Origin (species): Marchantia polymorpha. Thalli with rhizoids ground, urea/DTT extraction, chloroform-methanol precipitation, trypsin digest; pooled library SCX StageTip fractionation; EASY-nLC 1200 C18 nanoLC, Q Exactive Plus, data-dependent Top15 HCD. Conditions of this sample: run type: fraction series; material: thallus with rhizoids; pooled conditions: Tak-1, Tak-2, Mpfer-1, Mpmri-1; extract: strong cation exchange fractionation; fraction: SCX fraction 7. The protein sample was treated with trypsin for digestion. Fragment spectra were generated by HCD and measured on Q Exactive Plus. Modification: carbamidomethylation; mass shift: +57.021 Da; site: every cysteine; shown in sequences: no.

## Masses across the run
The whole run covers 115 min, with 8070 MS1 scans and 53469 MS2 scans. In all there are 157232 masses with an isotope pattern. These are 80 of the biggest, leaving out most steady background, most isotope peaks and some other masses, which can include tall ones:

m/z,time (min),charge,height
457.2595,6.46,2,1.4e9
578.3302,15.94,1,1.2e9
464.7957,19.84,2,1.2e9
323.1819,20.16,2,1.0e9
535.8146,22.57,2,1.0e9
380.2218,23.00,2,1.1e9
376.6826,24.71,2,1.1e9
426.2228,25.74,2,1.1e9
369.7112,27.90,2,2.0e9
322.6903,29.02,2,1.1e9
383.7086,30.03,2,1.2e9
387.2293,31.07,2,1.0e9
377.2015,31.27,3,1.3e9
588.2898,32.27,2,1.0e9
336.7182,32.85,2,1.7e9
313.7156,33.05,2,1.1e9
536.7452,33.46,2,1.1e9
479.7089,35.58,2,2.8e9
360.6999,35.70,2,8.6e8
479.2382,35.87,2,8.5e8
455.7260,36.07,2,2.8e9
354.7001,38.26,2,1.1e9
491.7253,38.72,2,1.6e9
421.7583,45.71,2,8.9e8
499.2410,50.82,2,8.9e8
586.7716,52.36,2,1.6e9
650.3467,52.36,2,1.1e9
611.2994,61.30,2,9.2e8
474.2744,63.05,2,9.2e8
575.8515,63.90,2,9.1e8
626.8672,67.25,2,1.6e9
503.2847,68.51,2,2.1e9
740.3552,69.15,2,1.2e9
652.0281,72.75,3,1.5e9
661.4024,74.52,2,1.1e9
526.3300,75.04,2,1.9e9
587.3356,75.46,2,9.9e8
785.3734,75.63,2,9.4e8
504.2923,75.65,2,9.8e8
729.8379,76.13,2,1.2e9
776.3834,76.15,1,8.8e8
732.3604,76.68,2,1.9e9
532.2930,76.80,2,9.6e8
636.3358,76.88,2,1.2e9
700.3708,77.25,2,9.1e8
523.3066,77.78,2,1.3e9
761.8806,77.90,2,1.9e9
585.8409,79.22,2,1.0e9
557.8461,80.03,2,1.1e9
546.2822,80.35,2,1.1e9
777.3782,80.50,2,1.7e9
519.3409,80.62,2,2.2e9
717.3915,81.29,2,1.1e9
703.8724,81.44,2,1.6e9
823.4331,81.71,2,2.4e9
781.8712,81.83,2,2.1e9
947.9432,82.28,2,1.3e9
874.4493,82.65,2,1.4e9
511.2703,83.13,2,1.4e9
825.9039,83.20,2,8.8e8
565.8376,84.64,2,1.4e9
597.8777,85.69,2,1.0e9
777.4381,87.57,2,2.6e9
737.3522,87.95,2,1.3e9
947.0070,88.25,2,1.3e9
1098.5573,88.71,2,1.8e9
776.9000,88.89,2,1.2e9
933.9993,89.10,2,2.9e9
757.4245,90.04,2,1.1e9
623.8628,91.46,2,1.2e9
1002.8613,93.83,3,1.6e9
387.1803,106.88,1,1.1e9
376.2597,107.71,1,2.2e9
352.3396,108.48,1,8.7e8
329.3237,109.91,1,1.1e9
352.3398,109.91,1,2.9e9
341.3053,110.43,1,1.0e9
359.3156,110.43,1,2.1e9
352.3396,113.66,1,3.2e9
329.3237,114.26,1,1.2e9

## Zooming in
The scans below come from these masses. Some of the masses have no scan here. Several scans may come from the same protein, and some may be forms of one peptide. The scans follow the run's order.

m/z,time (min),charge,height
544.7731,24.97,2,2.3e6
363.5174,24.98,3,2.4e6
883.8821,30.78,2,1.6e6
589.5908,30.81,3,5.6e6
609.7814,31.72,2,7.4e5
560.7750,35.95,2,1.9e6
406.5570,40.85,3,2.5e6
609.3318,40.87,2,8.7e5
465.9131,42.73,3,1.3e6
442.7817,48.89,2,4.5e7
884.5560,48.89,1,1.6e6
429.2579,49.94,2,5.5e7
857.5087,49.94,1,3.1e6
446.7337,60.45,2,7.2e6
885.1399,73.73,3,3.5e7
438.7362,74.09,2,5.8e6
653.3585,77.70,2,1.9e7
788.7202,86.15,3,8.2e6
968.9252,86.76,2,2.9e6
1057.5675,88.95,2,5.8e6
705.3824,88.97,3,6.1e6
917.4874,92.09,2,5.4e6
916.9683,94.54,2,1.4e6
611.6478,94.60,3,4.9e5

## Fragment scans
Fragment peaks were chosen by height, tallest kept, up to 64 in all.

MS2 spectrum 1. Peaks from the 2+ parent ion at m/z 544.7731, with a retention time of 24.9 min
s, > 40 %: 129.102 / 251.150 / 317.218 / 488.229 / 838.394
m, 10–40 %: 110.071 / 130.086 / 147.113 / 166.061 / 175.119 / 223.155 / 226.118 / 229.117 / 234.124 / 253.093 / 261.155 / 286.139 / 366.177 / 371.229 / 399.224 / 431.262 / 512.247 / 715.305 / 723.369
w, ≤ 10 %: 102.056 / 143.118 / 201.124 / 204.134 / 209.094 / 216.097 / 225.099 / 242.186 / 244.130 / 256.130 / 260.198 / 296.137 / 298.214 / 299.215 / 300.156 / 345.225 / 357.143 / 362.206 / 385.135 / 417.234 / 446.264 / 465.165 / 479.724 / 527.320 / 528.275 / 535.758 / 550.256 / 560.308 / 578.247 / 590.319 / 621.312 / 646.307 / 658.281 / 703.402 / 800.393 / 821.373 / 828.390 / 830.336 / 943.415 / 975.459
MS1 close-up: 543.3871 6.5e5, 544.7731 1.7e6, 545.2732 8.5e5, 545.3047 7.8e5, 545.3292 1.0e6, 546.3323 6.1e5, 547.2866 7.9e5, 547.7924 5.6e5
Leading candidate: IHDYEGLNK - very strong, 99%
Fragment matches: 102.056 is immonium E, 110.071 is immonium H, 129.102 is y1-H2O, 130.086 is y1-NH3, 147.113 is y1, 223.155 is a2, 225.099 is internal HD-CO, 244.130 is y2-NH3, 251.150 is b2, 253.093 is internal HD, 261.155 is y2, 300.156 is internal EGL, 366.177 is b3, 431.262 is y4, 465.165 is internal DYEG, 488.229 is y8^2, 560.308 is y5, 658.281 is b5, 715.305 is b6, 723.369 is y6, 800.393 is a7, 821.373 is y7-NH3, 828.390 is b7, 838.394 is y7, 975.459 is y8

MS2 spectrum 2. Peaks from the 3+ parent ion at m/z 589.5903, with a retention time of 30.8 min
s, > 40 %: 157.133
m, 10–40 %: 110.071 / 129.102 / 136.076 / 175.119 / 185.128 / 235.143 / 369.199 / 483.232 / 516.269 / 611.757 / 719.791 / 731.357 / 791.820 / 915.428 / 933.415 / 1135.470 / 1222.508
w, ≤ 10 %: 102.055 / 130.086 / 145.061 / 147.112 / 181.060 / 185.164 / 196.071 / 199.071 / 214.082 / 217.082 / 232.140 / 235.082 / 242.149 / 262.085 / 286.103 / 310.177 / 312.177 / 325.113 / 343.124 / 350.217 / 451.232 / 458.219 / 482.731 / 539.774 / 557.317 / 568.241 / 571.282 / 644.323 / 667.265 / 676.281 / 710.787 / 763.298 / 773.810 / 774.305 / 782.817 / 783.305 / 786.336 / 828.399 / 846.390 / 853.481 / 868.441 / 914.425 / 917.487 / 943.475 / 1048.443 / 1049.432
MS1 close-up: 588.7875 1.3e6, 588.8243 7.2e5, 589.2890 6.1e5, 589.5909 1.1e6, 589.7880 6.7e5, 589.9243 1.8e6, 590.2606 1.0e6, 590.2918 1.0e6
Leading candidate: ALGSSESSDSDSQFGHR - very strong, 99%
Fragment matches: 102.055 is immonium E, 110.071 is immonium H, 145.061 is internal GS, 157.133 is a2, 175.119 is y1, 185.128 is b2, 199.071 is internal SE-H2O, 217.082 is internal SE, 242.149 is b3, 312.177 is y2, 369.199 is y3, 516.269 is y4, 568.241 is y10^2, 611.757 is y11^2, 644.323 is y5, 676.281 is y12^2, 710.787 is y13-H2O^2, 719.791 is y13^2, 731.357 is y6, 782.817 is y15-H2O^2, 783.305 is y15-NH3^2, 791.820 is y15^2, 846.390 is y7, 933.415 is y8, 1048.443 is y9, 1135.470 is y10, 1222.508 is y11

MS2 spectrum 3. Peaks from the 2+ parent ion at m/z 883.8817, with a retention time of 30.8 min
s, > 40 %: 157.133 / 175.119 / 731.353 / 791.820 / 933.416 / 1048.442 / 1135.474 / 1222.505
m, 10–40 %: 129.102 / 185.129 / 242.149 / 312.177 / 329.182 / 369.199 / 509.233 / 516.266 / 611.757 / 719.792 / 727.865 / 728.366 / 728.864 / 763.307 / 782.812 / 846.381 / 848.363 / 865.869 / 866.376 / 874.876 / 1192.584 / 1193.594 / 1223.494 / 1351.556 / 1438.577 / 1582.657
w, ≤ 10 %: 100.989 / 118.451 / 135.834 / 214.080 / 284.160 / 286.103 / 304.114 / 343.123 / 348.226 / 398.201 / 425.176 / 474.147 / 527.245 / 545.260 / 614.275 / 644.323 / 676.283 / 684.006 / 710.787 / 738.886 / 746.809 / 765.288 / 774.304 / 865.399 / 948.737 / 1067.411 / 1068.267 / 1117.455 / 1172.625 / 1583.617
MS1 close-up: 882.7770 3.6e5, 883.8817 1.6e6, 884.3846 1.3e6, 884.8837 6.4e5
The same neutral mass as scan 2, at another charge and at about the same time. The peaks in common include that scan's y8, y9, y10, y11, y11^2, y12^2, y13^2 and y15^2.
Leading candidate: ALGSSESSDSDSQFGHR - very strong, 99%
Fragment matches: 157.133 is a2, 175.119 is y1, 185.129 is b2, 242.149 is b3, 286.103 is internal SSE-H2O, 304.114 is internal SSE, 312.177 is y2, 329.182 is b4, 369.199 is y3, 398.201 is b5-H2O, 516.266 is y4, 527.245 is b6-H2O, 545.260 is b6, 611.757 is y11^2, 614.275 is b7-H2O, 644.323 is y5, 676.283 is y12^2, 710.787 is y13-H2O^2, 719.792 is y13^2, 731.353 is y6, 763.307 is y14^2, 782.812 is y15-H2O^2, 791.820 is y15^2, 846.381 is y7, 848.363 is y16^2, 874.876 is precursor-H2O^2, 933.416 is y8, 1048.442 is y9, 1117.455 is y10-H2O, 1135.474 is y10, 1222.505 is y11, 1351.556 is y12, 1438.577 is y13

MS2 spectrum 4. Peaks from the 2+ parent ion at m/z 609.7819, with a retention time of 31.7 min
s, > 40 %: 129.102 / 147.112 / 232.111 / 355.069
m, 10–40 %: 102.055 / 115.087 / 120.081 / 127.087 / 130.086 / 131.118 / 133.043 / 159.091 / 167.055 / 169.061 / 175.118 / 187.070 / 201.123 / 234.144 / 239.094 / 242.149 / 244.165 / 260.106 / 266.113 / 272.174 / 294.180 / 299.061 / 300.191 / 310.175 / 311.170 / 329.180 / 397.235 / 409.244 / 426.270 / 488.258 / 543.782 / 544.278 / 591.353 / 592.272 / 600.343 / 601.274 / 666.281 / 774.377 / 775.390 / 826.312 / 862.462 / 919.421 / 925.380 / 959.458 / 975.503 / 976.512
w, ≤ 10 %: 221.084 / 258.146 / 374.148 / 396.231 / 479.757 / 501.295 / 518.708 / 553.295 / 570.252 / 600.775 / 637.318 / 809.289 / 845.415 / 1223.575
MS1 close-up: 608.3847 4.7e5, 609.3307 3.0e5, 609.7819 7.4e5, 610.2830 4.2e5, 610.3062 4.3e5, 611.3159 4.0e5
Leading candidate: CVNAHEDVFK - very strong, 99%
Fragment matches: 102.055 is immonium E, 120.081 is immonium F, 129.102 is y1-H2O, 130.086 is y1-NH3, 133.043 is a1, 147.112 is y1, 232.111 is a2, 260.106 is b2, 294.180 is y2, 374.148 is b3, 600.775 is precursor-H2O^2, 637.318 is y5, 774.377 is y6, 809.289 is b7-NH3, 826.312 is b7, 845.415 is y7, 925.380 is b8, 959.458 is y8

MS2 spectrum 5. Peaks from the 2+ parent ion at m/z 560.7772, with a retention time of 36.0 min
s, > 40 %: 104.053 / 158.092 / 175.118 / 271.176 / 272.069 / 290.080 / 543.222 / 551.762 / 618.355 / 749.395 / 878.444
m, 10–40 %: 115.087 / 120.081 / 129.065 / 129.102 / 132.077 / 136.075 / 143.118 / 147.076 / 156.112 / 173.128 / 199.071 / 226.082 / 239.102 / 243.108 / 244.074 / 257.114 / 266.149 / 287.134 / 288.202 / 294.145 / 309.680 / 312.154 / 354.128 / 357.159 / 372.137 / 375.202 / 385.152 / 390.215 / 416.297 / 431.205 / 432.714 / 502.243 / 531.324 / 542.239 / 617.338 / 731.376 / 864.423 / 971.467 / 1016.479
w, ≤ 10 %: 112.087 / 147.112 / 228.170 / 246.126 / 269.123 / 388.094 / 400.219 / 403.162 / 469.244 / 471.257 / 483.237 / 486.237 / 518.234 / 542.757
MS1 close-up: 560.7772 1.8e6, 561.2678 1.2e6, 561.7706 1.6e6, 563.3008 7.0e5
Leading candidate: NQFNNLTNR - very strong, 99%
Fragment matches: 112.087 is immonium R-NH3, 120.081 is immonium F, 158.092 is y1-NH3, 175.118 is y1, 226.082 is b2-NH3, 243.108 is b2, 617.338 is y5, 731.376 is y6, 878.444 is y7

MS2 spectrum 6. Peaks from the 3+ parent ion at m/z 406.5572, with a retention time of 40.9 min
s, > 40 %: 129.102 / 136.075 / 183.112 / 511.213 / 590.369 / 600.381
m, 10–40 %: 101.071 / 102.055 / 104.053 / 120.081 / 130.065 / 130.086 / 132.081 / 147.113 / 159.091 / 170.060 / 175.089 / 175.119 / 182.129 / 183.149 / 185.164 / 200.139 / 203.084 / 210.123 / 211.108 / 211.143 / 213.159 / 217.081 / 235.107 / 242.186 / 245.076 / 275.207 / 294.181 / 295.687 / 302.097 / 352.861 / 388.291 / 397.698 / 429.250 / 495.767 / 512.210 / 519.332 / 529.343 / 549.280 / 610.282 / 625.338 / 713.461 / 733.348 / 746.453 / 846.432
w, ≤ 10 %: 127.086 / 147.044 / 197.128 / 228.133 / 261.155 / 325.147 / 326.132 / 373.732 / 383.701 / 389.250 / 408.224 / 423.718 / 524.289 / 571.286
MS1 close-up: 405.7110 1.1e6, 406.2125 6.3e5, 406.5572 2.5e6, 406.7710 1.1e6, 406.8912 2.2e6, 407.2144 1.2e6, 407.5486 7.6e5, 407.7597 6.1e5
Leading candidate: QVDEGVAMLKK - very strong, 99%
Fragment matches: 101.071 is a1, 102.055 is immonium E, 104.053 is immonium M, 129.102 is y1-H2O, 130.086 is y1-NH3, 147.113 is y1, 200.139 is a2, 210.123 is b2-H2O, 211.108 is b2-NH3, 228.133 is b2, 275.207 is y2, 295.687 is y5^2, 302.097 is internal DEG, 325.147 is b3-H2O, 326.132 is b3-NH3, 373.732 is y7^2, 388.291 is y3, 429.250 is y8-H2O^2, 495.767 is y9^2, 511.213 is b5-H2O, 519.332 is y4, 590.369 is y5, 610.282 is b6-H2O, 746.453 is y7

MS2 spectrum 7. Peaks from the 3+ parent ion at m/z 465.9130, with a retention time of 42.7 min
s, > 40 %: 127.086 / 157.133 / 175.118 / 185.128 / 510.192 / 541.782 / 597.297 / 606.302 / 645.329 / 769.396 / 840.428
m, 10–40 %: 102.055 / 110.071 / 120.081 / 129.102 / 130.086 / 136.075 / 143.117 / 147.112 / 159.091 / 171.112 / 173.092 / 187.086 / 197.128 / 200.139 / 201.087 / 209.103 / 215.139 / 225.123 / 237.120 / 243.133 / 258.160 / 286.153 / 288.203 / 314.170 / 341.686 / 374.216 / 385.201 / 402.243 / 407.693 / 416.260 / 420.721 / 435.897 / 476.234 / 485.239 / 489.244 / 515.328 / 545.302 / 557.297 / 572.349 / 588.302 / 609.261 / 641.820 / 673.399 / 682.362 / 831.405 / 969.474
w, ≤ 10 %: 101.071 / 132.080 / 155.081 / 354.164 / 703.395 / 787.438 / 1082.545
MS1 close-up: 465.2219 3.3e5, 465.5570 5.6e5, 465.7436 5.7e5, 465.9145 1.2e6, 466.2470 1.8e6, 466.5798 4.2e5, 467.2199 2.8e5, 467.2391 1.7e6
Leading candidate: LAELEASHEQLR - very strong, 99%
Fragment matches: 101.071 is immonium Q, 102.055 is immonium E, 110.071 is immonium H, 157.133 is a2, 173.092 is internal AE-CO, 175.118 is y1, 185.128 is b2, 201.087 is internal AE, 215.139 is internal EL-CO, 225.123 is internal EL-H2O, 243.133 is internal EL, 288.203 is y2, 314.170 is b3, 341.686 is y5^2, 385.201 is y6^2, 416.260 is y3, 420.721 is y7^2, 476.234 is y8-H2O^2, 485.239 is y8^2, 541.782 is y9^2, 545.302 is y4, 597.297 is y10-H2O^2, 606.302 is y10^2, 641.820 is y11^2, 682.362 is y5, 769.396 is y6, 840.428 is y7, 969.474 is y8, 1082.545 is y9
Probably co-isolated: VWGVDAQR (2+), giving 286.153 is b2, 374.216 is y3, 489.244 is y4, 645.329 is y6, 831.405 is y7

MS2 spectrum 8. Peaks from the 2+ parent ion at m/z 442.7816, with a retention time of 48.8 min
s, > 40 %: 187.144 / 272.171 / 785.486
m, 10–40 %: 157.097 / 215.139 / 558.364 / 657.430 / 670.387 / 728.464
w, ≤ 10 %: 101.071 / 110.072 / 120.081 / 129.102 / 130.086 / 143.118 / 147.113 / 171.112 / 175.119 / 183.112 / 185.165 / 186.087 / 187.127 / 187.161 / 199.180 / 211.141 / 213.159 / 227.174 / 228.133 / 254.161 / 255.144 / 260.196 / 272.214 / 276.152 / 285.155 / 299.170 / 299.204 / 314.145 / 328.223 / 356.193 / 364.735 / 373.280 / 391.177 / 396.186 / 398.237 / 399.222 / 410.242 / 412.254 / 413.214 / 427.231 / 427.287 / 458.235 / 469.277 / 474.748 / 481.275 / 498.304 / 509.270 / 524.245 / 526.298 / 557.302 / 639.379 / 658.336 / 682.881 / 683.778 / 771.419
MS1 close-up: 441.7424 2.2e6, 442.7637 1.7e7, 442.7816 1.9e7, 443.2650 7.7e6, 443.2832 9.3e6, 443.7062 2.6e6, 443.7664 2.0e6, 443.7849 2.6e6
Leading candidate: VGAVNAIIK - very strong, 99%
Fragment matches: 129.102 is a2, 130.086 is y1-NH3, 147.113 is y1, 157.097 is b2, 228.133 is b3, 260.196 is y2, 285.155 is internal AVN, 299.170 is internal NAI, 356.193 is internal AVNA, 364.735 is y7^2, 373.280 is y3, 398.237 is internal VNAI, 412.254 is internal NAII, 427.287 is y4-NH3, 558.364 is y5, 657.430 is y6, 728.464 is y7, 785.486 is y8
Probably co-isolated: TLLVADPR (2+), giving 175.119 is y1, 215.139 is b2, 272.171 is y2, 328.223 is b3, 458.235 is y4, 557.302 is y5, 670.387 is y6

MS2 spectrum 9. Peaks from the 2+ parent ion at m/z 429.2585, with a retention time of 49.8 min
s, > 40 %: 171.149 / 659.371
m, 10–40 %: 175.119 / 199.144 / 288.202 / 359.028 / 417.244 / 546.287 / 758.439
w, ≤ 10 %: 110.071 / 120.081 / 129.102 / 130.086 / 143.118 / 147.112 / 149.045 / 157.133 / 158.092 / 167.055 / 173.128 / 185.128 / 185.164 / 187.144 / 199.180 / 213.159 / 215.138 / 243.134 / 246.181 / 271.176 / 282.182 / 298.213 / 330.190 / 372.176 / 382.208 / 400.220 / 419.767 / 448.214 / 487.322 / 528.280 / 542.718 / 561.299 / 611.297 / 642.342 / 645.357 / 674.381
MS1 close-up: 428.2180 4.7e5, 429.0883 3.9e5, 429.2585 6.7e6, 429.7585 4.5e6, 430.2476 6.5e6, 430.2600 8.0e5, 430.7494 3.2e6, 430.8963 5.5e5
Leading candidate: VVLEEIR - very strong, 99%
Fragment matches: 158.092 is y1-NH3, 171.149 is a2, 175.119 is y1, 185.164 is internal VL-CO, 199.144 is b2, 213.159 is internal VL, 215.138 is internal LE-CO, 243.134 is internal LE, 271.176 is y2-NH3, 288.202 is y2, 330.190 is y5^2, 372.176 is internal LEE, 400.220 is y3-NH3, 417.244 is y3, 528.280 is y4-H2O, 546.287 is y4, 642.342 is y5-NH3, 659.371 is y5, 758.439 is y6

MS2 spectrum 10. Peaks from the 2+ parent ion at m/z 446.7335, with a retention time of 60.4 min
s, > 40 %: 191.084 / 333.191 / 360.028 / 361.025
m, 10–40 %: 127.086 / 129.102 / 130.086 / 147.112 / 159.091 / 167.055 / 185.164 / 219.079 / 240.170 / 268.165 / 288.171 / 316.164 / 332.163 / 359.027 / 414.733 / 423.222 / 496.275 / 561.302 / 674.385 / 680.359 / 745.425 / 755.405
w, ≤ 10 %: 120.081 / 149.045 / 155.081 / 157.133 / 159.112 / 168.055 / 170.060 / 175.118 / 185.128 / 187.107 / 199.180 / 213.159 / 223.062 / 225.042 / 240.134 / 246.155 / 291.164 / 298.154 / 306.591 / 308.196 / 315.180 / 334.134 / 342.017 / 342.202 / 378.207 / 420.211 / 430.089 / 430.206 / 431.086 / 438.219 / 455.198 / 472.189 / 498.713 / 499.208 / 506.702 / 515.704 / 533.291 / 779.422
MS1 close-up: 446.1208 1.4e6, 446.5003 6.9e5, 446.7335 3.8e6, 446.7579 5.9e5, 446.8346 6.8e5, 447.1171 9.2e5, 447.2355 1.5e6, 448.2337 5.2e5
Leading candidate: M(+15.99)AIIDWK - very strong, 99%
Fragment matches: 129.102 is y1-H2O, 130.086 is y1-NH3, 147.112 is y1, 155.081 is b2-CH4SO, 159.091 is immonium W, 191.084 is a2, 219.079 is b2, 268.165 is b3-CH4SO, 315.180 is y2-H2O, 316.164 is y2-NH3, 332.163 is b3, 333.191 is y2, 342.202 is internal IID, 414.733 is precursor-CH4SO^2, 430.206 is y3-H2O, 438.219 is precursor-NH3^2, 496.275 is b5-CH4SO, 561.302 is y4, 674.385 is y5, 745.425 is y6

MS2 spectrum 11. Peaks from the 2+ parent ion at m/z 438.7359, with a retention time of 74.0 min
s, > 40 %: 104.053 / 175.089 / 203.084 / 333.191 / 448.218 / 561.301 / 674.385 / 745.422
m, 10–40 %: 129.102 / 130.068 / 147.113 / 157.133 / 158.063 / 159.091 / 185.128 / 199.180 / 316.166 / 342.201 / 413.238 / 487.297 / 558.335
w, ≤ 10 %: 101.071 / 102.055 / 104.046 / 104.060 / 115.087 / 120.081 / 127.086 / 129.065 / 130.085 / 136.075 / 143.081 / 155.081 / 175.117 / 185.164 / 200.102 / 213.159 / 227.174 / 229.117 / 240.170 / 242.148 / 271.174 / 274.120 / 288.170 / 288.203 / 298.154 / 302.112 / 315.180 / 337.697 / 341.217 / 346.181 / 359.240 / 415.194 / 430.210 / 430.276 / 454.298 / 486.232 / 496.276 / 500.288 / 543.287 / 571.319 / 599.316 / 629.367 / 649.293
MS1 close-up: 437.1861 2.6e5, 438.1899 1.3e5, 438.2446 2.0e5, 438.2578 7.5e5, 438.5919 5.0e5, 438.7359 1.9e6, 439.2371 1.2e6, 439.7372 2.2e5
Relative to scan 10, this peptide measures about 16.00 Da lighter. Shared peaks include scan 10's y1, y2, y4, y5 and y6. Shifted by that mass: that scan's b2 to 203.084, b3 to 316.166.
Leading candidate: MAIIDWK - very strong, 99%
Fragment matches: 104.053 is immonium M, 129.102 is y1-H2O, 130.085 is y1-NH3, 147.113 is y1, 157.133 is internal AI-CO, 159.091 is immonium W, 175.089 is a2, 185.128 is internal AI, 199.180 is internal II-CO, 203.084 is b2, 227.174 is internal II, 229.117 is internal ID, 274.120 is internal DW-CO, 288.170 is a3, 298.154 is b3-H2O, 302.112 is internal DW, 315.180 is y2-H2O, 316.166 is b3, 333.191 is y2, 337.697 is y5^2, 342.201 is internal IID, 413.238 is internal AIID, 415.194 is internal IDW, 430.210 is y3-H2O, 448.218 is y3, 543.287 is y4-H2O, 561.301 is y4, 674.385 is y5, 745.422 is y6

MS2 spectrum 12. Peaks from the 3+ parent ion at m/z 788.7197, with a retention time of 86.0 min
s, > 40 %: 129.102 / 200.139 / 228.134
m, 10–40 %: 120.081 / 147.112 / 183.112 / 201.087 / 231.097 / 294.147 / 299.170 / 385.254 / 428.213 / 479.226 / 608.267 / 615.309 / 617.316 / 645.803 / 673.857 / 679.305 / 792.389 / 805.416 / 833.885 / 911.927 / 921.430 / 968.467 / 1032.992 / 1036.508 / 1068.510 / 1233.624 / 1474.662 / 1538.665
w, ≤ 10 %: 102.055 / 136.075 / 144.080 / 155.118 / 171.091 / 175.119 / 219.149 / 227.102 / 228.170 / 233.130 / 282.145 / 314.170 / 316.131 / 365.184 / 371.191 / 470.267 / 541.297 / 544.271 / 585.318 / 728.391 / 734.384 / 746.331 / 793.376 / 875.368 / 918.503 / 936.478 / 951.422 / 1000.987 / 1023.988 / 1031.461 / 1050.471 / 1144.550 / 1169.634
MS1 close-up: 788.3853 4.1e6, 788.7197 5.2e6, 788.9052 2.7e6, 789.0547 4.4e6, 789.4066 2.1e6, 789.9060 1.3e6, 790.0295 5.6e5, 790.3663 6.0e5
Leading candidate: NLAELGVKPEDFEELAENAM(+15.99)K as its M+1 isotope - very strong, 99%
Fragment matches: 102.055 is immonium E, 120.081 is immonium F, 129.102 is y1-H2O, 147.112 is y1, 200.139 is a2, 201.087 is internal AE, 227.102 is internal PE, 228.134 is b2, 228.170 is internal VK, 282.145 is b3-NH3, 294.147 is y2, 299.170 is b3, 314.170 is internal LAE, 365.184 is y3, 371.191 is internal AELG, 428.213 is b4, 479.226 is y4, 541.297 is b5, 544.271 is y5-CH4SO, 608.267 is y5, 615.309 is y6-CH4SO, 679.305 is y6, 728.391 is y7-CH4SO, 792.389 is y7, 833.885 is y14^2, 911.927 is y16^2, 921.430 is y8, 968.467 is y17^2, 1000.987 is y18-CH4SO^2, 1023.988 is y18-H2O^2, 1032.992 is y18^2, 1036.508 is y19-CH4SO^2, 1050.471 is y9, 1068.510 is y19^2, 1474.662 is y13-CH4SO, 1538.665 is y13

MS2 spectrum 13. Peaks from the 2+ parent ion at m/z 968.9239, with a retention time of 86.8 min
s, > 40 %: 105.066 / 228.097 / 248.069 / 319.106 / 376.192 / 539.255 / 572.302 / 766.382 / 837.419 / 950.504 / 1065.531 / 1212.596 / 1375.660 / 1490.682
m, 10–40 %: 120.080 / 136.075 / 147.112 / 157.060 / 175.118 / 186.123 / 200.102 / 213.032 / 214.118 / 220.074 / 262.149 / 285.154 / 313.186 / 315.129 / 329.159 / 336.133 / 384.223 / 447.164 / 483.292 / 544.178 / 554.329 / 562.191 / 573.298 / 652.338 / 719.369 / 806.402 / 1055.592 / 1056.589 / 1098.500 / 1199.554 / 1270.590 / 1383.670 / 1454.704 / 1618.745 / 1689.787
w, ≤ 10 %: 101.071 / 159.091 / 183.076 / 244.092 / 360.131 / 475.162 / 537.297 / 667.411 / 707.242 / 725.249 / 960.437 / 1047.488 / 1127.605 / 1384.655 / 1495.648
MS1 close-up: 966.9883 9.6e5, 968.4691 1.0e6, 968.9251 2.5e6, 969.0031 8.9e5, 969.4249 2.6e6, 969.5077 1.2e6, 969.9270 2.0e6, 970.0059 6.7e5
Leading candidate: SCAQDYFDLANLYNSR - very strong, 99%
Fragment matches: 101.071 is immonium Q, 120.080 is immonium F, 136.075 is immonium Y, 175.118 is y1, 200.102 is internal AQ, 220.074 is a2, 244.092 is internal QD, 248.069 is b2, 262.149 is y2, 315.129 is internal AQD, 319.106 is b3, 360.131 is internal CAQ, 376.192 is y3, 447.164 is b4, 475.162 is internal CAQD, 539.255 is y4, 544.178 is b5-H2O, 562.191 is b5, 652.338 is y5, 707.242 is b6-H2O, 725.249 is b6, 766.382 is y6, 837.419 is y7, 950.504 is y8, 1065.531 is y9, 1212.596 is y10, 1375.660 is y11, 1490.682 is y12, 1618.745 is y13, 1689.787 is y14
Probably co-isolated: NVVAVALATEYSFPQAEK (2+), giving 147.112 is y1, 214.118 is b2, 313.186 is b3, 384.223 is b4, 483.292 is b5, 554.329 is b6, 572.302 is y5, 667.411 is b7, 719.369 is y6, 806.402 is y7, 1098.500 is y9, 1199.554 is y10, 1270.590 is y11, 1383.670 is y12, 1454.704 is y13

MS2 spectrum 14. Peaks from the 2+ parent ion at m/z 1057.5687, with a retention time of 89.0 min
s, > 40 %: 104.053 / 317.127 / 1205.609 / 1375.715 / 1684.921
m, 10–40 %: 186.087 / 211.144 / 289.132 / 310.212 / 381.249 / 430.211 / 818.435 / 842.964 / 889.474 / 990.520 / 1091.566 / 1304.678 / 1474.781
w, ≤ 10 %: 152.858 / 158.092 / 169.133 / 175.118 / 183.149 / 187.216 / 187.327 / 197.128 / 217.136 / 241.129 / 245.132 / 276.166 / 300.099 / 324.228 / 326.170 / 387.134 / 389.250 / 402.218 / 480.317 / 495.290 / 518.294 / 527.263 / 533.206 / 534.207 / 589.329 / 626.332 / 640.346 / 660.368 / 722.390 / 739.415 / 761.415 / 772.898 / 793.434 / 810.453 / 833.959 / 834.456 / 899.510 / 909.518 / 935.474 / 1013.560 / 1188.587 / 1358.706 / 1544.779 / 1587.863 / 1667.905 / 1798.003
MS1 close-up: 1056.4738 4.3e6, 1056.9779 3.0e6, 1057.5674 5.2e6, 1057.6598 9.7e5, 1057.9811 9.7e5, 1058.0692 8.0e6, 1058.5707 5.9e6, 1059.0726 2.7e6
Leading candidate: NAMLPLVAVNTTAGTAAELTR - very strong, 99%
Fragment matches: 104.053 is immonium M, 158.092 is a2, 175.118 is y1, 183.149 is internal LP-CO, 186.087 is b2, 211.144 is internal LP, 217.136 is internal ML-CO, 245.132 is internal ML, 276.166 is y2, 289.132 is a3, 300.099 is b3-NH3, 310.212 is internal PLV, 317.127 is b3, 324.228 is internal LPL, 381.249 is internal PLVA, 389.250 is y3, 402.218 is a4, 430.211 is b4, 480.317 is internal PLVAV, 518.294 is y4, 527.263 is b5, 589.329 is y5, 640.346 is b6, 660.368 is y6, 722.390 is b7-NH3, 739.415 is b7, 761.415 is y7, 810.453 is b8, 818.435 is y8, 833.959 is y17-H2O^2, 834.456 is y17-NH3^2, 842.964 is y17^2, 889.474 is y9, 899.510 is y18^2, 909.518 is b9, 990.520 is y10, 1091.566 is y11, 1188.587 is y12-NH3, 1205.609 is y12, 1304.678 is y13, 1375.715 is y14, 1474.781 is y15, 1587.863 is y16, 1667.905 is y17-NH3, 1684.921 is y17, 1798.003 is y18

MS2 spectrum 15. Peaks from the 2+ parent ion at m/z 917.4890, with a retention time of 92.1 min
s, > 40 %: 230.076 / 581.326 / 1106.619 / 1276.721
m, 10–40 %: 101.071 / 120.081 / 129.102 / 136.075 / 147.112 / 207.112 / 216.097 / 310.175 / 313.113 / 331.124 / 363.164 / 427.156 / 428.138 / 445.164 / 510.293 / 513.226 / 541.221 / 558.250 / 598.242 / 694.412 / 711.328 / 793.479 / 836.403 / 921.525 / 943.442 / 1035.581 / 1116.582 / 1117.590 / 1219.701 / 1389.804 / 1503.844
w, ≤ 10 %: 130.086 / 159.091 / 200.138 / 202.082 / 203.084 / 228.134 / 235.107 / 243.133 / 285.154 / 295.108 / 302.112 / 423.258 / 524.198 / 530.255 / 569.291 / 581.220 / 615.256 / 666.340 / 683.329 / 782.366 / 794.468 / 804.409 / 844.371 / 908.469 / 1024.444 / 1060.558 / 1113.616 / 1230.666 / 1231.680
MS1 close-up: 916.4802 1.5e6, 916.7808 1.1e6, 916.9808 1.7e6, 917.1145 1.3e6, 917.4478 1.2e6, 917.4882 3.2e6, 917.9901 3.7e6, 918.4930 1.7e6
Leading candidate: NDTNLGLANQVIASLYK - very strong, 99%
Fragment matches: 101.071 is immonium Q, 129.102 is y1-H2O, 130.086 is y1-NH3, 136.075 is immonium Y, 147.112 is y1, 200.138 is internal NL-CO, 202.082 is a2, 216.097 is internal TN, 228.134 is internal NL, 230.076 is b2, 285.154 is internal NLG, 310.175 is y2, 313.113 is b3-H2O, 331.124 is b3, 423.258 is y3, 427.156 is b4-H2O, 428.138 is b4-NH3, 445.164 is b4, 510.293 is y4, 530.255 is a5, 541.221 is b5-NH3, 558.250 is b5, 581.326 is y5, 598.242 is b6-NH3, 694.412 is y6, 711.328 is b7-NH3, 782.366 is b8-NH3, 793.479 is y7, 1035.581 is y9, 1106.619 is y10, 1219.701 is y11, 1276.721 is y12, 1389.804 is y13, 1503.844 is y14

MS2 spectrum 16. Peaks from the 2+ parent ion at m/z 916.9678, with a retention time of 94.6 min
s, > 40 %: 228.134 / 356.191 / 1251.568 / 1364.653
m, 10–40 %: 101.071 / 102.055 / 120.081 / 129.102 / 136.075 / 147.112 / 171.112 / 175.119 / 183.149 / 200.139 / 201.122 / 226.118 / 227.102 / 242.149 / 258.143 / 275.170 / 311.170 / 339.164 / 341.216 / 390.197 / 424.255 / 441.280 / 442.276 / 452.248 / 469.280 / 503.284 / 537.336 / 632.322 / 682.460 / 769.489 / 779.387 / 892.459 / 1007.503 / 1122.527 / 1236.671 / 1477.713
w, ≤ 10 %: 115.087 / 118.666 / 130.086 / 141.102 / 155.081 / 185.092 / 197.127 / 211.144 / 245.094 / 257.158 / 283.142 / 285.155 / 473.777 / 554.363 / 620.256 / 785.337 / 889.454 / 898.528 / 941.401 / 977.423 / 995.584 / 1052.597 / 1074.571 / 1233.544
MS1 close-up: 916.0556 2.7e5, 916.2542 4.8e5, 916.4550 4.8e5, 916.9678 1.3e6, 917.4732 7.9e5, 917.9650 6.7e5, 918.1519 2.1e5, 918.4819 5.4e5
Leading candidate: AGLNILEDDIFEIDQK - very strong, 99%
Fragment matches: 101.071 is a2, 102.055 is immonium E, 120.081 is immonium F, 129.102 is y1-H2O, 130.086 is y1-NH3, 147.112 is y1, 171.112 is internal GL, 200.139 is internal LN-CO, 228.134 is internal LN, 242.149 is b3, 257.158 is y2-H2O, 258.143 is y2-NH3, 275.170 is y2, 285.155 is internal GLN, 339.164 is b4-NH3, 341.216 is internal LNI, 356.191 is b4, 390.197 is y3, 441.280 is a5, 452.248 is b5-NH3, 469.280 is b5, 503.284 is y4, 632.322 is y5, 779.387 is y6, 1007.503 is y8, 1122.527 is y9, 1251.568 is y10, 1364.653 is y11

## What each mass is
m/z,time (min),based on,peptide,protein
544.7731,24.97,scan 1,IHDYEGLNK,Alcohol dehydrogenase 4 (A0AAF6BAU6)
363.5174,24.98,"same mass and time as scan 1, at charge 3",IHDYEGLNK,Alcohol dehydrogenase 4 (A0AAF6BAU6)
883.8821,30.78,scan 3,ALGSSESSDSDSQFGHR,non-specific serine/threonine protein kinase (A0A176VMG0)
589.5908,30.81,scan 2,ALGSSESSDSDSQFGHR,non-specific serine/threonine protein kinase (A0A176VMG0)
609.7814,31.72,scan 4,CVNAHEDVFK,COP9 signalosome complex subunit 3 (A0AAF6AL95)
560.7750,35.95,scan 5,NQFNNLTNR,non-specific serine/threonine protein kinase (A0A176VMG0)
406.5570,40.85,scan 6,QVDEGVAMLKK,Alcohol dehydrogenase 4 (A0AAF6BAU6)
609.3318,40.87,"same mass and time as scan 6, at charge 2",QVDEGVAMLKK,Alcohol dehydrogenase 4 (A0AAF6BAU6)
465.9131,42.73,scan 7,LAELEASHEQLR,non-specific serine/threonine protein kinase (A0A176VMG0)
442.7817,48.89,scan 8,VGAVNAIIK,Alcohol dehydrogenase 4 (A0AAF6BAU6)
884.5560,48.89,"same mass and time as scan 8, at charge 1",VGAVNAIIK,Alcohol dehydrogenase 4 (A0AAF6BAU6)
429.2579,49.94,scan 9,VVLEEIR,Alcohol dehydrogenase 4 (A0AAF6BAU6)
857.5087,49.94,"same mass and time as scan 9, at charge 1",VVLEEIR,Alcohol dehydrogenase 4 (A0AAF6BAU6)
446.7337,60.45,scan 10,M(+15.99)AIIDWK,Alcohol dehydrogenase 4 (A0AAF6BAU6)
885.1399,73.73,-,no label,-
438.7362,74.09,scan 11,MAIIDWK,Alcohol dehydrogenase 4 (A0AAF6BAU6)
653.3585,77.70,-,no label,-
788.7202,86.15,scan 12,NLAELGVKPEDFEELAENAM(+15.99)K as its M+1 isotope,Alcohol dehydrogenase 4 (A0AAF6BAU6)
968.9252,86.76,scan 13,SCAQDYFDLANLYNSR,COP9 signalosome complex subunit 3 (A0AAF6AL95)
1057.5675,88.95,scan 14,NAMLPLVAVNTTAGTAAELTR,Alcohol dehydrogenase 4 (A0AAF6BAU6)
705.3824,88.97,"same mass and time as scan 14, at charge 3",NAMLPLVAVNTTAGTAAELTR,Alcohol dehydrogenase 4 (A0AAF6BAU6)
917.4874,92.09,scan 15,NDTNLGLANQVIASLYK,COP9 signalosome complex subunit 3 (A0AAF6AL95)
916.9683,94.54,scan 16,AGLNILEDDIFEIDQK,COP9 signalosome complex subunit 3 (A0AAF6AL95)
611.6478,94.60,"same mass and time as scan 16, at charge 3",AGLNILEDDIFEIDQK,COP9 signalosome complex subunit 3 (A0AAF6AL95)

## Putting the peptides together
- Scans 1, 6, 8, 9, 10, 11, 12 and 14: 7 peptides of Alcohol dehydrogenase 4 (Mp_4g17380, A0AAF6BAU6). These scans cover residues 156-164, 187-197, 228-236, 239-259, 272-278, 433-439 and 450-470 of its 496 residues.
- Scans 2, 3, 5 and 7: 3 peptides of non-specific serine/threonine protein kinase (AXG93_2116s1370, A0A176VMG0). These scans cover residues 179-190 and 367-392 of its 868 residues.
- Scans 4, 13, 15 and 16: 4 peptides of COP9 signalosome complex subunit 3 (Mp_1g03910, A0AAF6AL95). These scans cover residues 159-174, 257-272 and 280-306 of its 432 residues.